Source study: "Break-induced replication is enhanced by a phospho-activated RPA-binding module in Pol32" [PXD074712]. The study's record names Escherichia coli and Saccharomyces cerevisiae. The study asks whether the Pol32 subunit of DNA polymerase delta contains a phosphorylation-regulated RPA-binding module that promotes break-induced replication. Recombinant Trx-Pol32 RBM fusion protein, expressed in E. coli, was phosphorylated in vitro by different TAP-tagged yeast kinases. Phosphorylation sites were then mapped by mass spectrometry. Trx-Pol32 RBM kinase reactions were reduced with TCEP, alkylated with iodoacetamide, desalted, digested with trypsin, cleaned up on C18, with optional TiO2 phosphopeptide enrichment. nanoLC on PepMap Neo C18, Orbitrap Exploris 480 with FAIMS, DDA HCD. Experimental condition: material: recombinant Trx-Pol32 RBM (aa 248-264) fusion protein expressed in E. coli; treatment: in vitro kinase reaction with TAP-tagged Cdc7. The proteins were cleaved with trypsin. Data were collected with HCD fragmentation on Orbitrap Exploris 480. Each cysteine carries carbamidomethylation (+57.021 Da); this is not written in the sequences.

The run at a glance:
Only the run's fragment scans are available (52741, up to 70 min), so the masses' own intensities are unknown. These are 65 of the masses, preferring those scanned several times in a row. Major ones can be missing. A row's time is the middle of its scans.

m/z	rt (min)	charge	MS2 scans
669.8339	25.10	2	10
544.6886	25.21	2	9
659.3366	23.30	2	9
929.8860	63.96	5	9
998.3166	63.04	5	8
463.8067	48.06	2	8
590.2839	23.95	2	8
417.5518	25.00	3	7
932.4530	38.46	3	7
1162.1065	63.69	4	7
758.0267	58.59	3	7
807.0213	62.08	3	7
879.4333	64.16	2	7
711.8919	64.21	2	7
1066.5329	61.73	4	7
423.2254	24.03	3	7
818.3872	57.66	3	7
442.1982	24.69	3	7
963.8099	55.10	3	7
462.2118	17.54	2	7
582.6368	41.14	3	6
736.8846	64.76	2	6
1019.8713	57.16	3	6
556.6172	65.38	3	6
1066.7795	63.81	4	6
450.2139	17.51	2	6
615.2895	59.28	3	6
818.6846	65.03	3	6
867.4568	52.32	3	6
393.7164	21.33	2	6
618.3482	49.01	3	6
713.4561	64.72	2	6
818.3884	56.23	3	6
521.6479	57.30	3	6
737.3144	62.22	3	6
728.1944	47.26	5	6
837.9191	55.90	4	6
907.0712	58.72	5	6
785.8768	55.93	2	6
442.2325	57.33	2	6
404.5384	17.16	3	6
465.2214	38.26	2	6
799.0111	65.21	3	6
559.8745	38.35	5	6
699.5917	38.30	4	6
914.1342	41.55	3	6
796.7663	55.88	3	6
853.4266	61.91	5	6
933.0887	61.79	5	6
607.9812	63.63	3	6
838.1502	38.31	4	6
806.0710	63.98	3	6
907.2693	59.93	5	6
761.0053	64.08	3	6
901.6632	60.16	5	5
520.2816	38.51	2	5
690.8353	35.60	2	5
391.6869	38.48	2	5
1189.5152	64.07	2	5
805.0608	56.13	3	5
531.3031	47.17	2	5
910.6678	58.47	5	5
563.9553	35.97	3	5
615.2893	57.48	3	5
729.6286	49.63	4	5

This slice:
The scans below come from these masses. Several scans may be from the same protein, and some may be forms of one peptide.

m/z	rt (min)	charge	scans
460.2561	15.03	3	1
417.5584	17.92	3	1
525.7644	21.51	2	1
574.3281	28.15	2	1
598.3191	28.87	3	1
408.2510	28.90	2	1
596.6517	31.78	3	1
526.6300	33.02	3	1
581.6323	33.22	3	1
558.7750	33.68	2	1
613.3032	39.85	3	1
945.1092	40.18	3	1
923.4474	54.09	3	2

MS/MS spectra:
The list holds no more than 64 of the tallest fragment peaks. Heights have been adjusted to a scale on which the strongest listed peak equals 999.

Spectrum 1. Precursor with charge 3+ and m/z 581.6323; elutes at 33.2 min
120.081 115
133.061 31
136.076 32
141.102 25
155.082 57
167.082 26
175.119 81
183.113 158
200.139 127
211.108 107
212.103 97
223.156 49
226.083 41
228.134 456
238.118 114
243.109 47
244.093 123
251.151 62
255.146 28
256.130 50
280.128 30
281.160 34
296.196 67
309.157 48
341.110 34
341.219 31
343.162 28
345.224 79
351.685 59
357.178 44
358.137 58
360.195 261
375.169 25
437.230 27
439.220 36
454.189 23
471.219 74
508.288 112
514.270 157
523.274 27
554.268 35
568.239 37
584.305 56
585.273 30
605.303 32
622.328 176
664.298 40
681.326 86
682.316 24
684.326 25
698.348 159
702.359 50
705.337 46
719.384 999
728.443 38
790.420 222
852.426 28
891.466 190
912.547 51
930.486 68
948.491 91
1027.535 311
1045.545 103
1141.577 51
Labelled peaks: y1 (175.119); y3 (345.224); y4 (508.288); y5 (622.328); y6 (719.384); y6^2 (360.195); y7 (790.420); y8 (891.466); y9 (948.491); y10 (1045.545); y10^2 (523.274); b2 (228.134); b3 (341.219); b5 (584.305); b6 (698.348); b8 (852.426); y5-NH3 (605.303); y6-NH3 (702.359); y6-NH3^2 (351.685); y8-H2O^2 (437.230); y9-H2O (930.486); y10-H2O (1027.535); y10-H2O^2 (514.270); y11-H2O (1141.577); b2-NH3 (211.108); b4-NH3 (439.220); b6-NH3 (681.326); a2 (200.139); internal PG (155.082); internal NP (212.103); internal PGT-H2O (238.118); internal QN (243.109); internal DQ (244.093); internal PGT (256.130); internal NID (343.162); internal IDQ (357.178); internal DQN (358.137); internal PNY (375.169); internal NIDQ (471.219); imm Y (136.076)
Peptide call: LNIDQNPGTAPNYGIR - moderate, 75%

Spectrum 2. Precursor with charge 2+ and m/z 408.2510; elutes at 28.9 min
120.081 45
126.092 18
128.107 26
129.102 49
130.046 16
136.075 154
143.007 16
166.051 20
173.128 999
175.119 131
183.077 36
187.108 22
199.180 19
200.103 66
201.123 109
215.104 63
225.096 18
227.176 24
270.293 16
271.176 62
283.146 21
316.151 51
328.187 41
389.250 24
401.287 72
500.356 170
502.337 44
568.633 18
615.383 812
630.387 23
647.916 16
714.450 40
Labelled peaks: y1 (175.119); y3 (401.287); y4 (500.356); y5 (615.383); y6 (714.450); b2 (201.123); b3 (316.151); y2-NH3 (271.176); a2 (173.128); internal VD-CO (187.108); internal LI-CO (199.180); internal VD (215.104); internal LI (227.176); internal DVL (328.187)
Peptide call: TVDVLIR - very high, 98%

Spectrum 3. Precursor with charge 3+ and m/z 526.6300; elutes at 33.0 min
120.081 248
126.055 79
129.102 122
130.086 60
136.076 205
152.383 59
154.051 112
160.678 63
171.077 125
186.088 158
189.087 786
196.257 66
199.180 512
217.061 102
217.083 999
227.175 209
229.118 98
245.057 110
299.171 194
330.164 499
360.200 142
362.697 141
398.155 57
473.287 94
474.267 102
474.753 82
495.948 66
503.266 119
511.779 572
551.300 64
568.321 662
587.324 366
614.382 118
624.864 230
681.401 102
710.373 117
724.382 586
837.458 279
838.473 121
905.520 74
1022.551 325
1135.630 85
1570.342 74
Labelled peaks: y3 (360.200); y4 (473.287); y5 (587.324); y6 (724.382); y6^2 (362.697); y7 (837.458); y9 (1022.551); y9^2 (511.779); y10 (1135.630); y10^2 (568.321); y11^2 (624.864); y12^2 (681.401); b2 (217.083); b3 (330.164); y8-NH3^2 (474.753); y9-NH3^2 (503.266); a2 (189.087); internal GQ (186.088); internal LI-CO (199.180); internal LI (227.175); internal IGQ (299.171)
Peptide call: SELIIGQLHNIQGR - very high, 99%

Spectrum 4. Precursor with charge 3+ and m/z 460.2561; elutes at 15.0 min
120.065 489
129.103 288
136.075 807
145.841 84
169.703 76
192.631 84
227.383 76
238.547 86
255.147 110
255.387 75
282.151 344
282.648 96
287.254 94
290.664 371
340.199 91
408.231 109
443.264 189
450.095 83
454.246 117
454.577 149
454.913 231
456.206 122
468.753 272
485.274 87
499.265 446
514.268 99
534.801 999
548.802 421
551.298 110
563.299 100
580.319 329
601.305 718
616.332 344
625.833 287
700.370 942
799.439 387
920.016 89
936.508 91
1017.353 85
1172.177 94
Labelled peaks: y4 (514.268); y5 (601.305); y6 (700.370); y7 (799.439); y8 (936.508); y8^2 (468.753); y12^2 (625.833); b5 (443.264); b6 (580.319); b6^2 (290.664); b7^2 (340.199); b3-H2O (255.147); b6-NH3 (563.299); b6-NH3^2 (282.151); p-H2O^3 (454.246); p-NH3^3 (454.577); p-NH3^3 13C (454.913)
Peptide call: KGSGIHVVSNQPR - very high, 99%

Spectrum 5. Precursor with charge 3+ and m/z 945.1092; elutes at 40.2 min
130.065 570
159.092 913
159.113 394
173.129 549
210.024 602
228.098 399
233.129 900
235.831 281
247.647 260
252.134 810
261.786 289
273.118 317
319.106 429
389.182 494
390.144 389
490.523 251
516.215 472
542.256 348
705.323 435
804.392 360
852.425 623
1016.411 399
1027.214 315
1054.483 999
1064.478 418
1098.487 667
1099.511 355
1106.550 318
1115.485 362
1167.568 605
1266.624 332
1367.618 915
Labelled peaks: none made
Peptide call: none found

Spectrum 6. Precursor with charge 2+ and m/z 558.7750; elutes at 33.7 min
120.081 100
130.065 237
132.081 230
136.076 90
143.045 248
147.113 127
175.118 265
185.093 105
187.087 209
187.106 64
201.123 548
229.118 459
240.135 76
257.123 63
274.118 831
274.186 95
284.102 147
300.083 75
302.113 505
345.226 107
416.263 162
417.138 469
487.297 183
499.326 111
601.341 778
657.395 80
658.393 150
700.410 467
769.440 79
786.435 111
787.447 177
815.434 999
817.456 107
Labelled peaks: y1 (175.118); y2 (274.186); y3 (345.226); y4 (416.263); y5 (487.297); y6 (601.341); y7 (700.410); y8 (815.434); b2 (302.113); b3 (417.138); b2-H2O (284.102); a2 (274.118); internal NAA (257.123)
Peptide call: DWDVNAAAVR - very high, 99%

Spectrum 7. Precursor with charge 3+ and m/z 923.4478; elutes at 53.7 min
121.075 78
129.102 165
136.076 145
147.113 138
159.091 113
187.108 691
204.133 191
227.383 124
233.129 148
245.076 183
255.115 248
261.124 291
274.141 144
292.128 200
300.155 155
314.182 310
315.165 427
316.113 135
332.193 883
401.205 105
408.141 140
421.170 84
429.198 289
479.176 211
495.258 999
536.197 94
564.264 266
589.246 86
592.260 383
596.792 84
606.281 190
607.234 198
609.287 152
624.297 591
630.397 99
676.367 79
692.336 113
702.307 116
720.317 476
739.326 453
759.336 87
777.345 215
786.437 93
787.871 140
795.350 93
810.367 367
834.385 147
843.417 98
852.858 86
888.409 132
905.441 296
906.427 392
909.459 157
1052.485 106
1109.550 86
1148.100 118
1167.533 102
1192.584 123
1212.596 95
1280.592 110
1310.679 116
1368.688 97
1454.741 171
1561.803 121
Labelled peaks: none made
Peptide call: no confident match

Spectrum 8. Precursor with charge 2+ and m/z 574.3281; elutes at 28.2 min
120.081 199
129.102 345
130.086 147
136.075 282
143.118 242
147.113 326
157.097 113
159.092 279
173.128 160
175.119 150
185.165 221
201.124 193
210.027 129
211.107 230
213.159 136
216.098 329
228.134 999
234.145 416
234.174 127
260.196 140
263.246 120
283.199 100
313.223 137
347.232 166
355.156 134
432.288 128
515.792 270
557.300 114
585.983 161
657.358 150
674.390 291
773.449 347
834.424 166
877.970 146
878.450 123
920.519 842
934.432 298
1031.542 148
Labelled peaks: y1 (147.113); y2 (260.196); y7 (773.449); y8 (920.519); b2 (228.134); y1-H2O (129.102); y1-NH3 (130.086); y3-H2O (313.223); y6-NH3 (657.358); y9-H2O^2 (515.792); b2-NH3 (211.107); imm F (120.081)
Peptide call: VQFVNQTALK - very high, 99%

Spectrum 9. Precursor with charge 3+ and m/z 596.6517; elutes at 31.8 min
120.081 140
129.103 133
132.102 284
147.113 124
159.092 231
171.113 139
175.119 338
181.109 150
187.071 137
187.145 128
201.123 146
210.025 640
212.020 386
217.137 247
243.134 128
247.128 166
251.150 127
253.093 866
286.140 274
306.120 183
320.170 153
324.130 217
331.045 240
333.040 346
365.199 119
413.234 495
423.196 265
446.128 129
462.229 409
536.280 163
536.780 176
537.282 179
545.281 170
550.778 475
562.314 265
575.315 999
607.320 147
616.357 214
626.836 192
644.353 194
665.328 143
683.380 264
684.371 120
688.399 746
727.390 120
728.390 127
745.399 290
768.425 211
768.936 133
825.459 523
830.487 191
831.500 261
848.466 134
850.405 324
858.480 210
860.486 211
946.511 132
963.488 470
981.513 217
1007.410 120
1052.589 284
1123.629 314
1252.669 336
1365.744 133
Labelled peaks: y1 (175.119); y4 (462.229); y5 (575.315); y6 (688.399); y7 (825.459); y7^2 (413.234); y10 (1052.589); y11 (1123.629); y11^2 (562.314); y12 (1252.669); y12^2 (626.836); y13 (1365.744); y13^2 (683.380); y15^2 (768.425); b2 (253.093); b3 (324.130); b4 (423.196); b5 (536.280); b6 (665.328); b9 (850.405); b10 (963.488); b11^2 (550.778); b12^2 (607.320); b3-H2O (306.120); internal AV (171.113); internal DA (187.071); internal LE (243.134); internal LH (251.150); internal DAV (286.140)
Peptide call: HDAVLEAGGLHIIGTER - very high, 99%

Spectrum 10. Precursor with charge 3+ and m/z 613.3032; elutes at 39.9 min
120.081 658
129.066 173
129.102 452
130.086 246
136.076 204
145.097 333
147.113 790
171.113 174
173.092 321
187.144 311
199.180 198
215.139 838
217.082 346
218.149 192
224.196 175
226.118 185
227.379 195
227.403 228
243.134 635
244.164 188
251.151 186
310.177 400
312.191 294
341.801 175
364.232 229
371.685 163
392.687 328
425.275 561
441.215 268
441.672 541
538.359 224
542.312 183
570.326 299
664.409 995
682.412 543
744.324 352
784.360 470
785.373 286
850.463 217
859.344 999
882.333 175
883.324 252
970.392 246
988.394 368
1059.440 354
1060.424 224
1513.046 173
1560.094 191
Labelled peaks: y1 (147.113); y2 (310.177); y3 (441.215); y6 (744.324); y7 (859.344); y8 (988.394); y9 (1059.440); b3 (312.191); b4 (425.275); b5 (538.359); b7 (682.412); y1-H2O (129.102); y1-NH3 (130.086); y8-H2O (970.392); b7-H2O (664.409); a2 (171.113); internal SE (217.082); internal GPA (226.118); imm Y (136.076)
Peptide call: TPLIISGPAEDSSEMYK - very high, 98%

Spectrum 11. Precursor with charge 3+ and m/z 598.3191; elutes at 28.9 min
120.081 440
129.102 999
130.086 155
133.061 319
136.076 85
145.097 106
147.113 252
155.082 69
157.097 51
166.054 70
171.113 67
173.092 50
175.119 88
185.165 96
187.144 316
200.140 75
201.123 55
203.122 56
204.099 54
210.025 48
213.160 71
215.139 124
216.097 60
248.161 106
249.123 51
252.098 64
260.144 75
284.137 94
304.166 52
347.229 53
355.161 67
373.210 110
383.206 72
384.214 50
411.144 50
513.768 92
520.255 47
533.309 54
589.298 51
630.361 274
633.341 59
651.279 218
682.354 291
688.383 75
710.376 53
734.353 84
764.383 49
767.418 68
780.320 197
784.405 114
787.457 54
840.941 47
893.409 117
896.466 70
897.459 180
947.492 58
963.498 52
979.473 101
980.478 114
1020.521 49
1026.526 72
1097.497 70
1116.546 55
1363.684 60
Labelled peaks: y1 (147.113); y2 (248.161); y3 (347.229); y4 (533.309); y5 (630.361); y6 (767.418); y6^2 (384.214); y7 (896.466); y12 (1363.684); y12^2 (682.354); b2 (171.113); b8 (784.405); b10 (1026.526); b10^2 (513.768); y1-H2O (129.102); y1-NH3 (130.086); b14-H2O^2 (764.383); internal PGEA (355.161); internal PWV (383.206)
Peptide call: LGMKPGEAIEHPWVTK - very high, 99%

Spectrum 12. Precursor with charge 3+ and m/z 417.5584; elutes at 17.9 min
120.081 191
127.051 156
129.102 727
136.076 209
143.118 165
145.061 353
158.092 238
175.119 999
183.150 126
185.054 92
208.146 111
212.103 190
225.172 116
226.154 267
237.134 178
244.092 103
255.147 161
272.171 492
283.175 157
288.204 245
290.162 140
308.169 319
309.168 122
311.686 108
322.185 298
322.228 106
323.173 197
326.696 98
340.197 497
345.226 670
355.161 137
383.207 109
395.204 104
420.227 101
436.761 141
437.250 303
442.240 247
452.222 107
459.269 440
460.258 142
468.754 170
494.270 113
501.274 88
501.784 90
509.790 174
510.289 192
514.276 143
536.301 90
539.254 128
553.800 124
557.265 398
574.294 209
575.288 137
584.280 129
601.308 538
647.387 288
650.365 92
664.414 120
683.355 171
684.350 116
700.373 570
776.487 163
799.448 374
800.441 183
Compared with scan 4, this peptide measures about 128.09 Da lighter. Shared peaks include that scan's y4, y5, y6, y7 and y8^2. Moved by the same mass: scan 4's b6 to 452.222 (b5 here).
Labelled peaks: y1 (175.119); y2 (272.171); y4 (514.276); y5 (601.308); y6 (700.373); y7 (799.448); y8^2 (468.754); y10^2 (553.800); b2 (145.061); b5 (452.222); b7 (650.365); y1-NH3 (158.092); y2-NH3 (255.147); y3-NH3 (383.207); y5-NH3 (584.280); y6-NH3 (683.355); b2-H2O (127.051); internal GIH (308.169); internal SGIH (395.204)
Peptide call: GSGIHVVSNQPR - very high, 99%
Likely interfering peptide: KPNPPIKNEADNGLR, charge 4, m/z 416.48; its peaks: b2 (226.154); y2 (288.204); b3 (340.197); y3 (345.226); b4 (437.250); y4 (459.269); y5 (574.294); b6 (647.387)

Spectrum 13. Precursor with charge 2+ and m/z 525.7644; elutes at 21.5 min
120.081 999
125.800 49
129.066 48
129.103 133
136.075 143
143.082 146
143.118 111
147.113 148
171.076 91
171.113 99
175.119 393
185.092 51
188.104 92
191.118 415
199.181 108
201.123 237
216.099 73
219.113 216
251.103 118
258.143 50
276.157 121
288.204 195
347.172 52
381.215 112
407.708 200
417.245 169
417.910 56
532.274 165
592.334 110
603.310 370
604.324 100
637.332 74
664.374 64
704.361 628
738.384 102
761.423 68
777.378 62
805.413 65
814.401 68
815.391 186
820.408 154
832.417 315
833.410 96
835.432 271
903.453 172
Labelled peaks: y1 (175.119); y2 (288.204); y3 (417.245); y4 (532.274); y5 (603.310); y6 (704.361); y7 (832.417); y8 (903.453); b2 (219.113); b3 (347.172); y7-H2O (814.401); y7-NH3 (815.391); y7-H2O^2 (407.708); a2 (191.118); imm F (120.081)
Peptide call: FAQTADEIR - very high, 99%

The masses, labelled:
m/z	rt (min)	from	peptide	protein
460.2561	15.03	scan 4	KGSGIHVVSNQPR	exuR
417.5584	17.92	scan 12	GSGIHVVSNQPR	exuR
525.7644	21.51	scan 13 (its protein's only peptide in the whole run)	FAQTADEIR	insL1 (rests on one peptide)
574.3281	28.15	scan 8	VQFVNQTALK	uacR
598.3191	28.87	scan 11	LGMKPGEAIEHPWVTK	secA
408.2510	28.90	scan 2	TVDVLIR	torR
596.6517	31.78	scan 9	HDAVLEAGGLHIIGTER	secA
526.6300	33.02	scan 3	SELIIGQLHNIQGR	uacR
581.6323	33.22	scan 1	LNIDQNPGTAPNYGIR (uncertain)	-
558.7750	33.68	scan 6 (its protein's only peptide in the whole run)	DWDVNAAAVR	katG1 (or a close relative) (rests on one peptide)
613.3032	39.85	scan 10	TPLIISGPAEDSSEMYK	secA
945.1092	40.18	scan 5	unassigned	-
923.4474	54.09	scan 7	unassigned	-

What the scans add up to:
- Scans 3 and 8: 2 peptides of Putative uric acid sigma-54-dependent transcriptional regulator UacR (uacR, Q46802). These scans cover residues 182-191 and 231-244 of its 592 residues.
- Scans 4 and 12: 2 peptides of Exu regulon transcriptional regulator (exuR, P0ACL3). These scans cover residues 66-78 of its 258 residues.
- Scans 9, 10 and 11: 3 peptides of Protein translocase subunit SecA (secA, P10408). These scans cover residues 221-237, 545-561 and 610-625 of its 901 residues.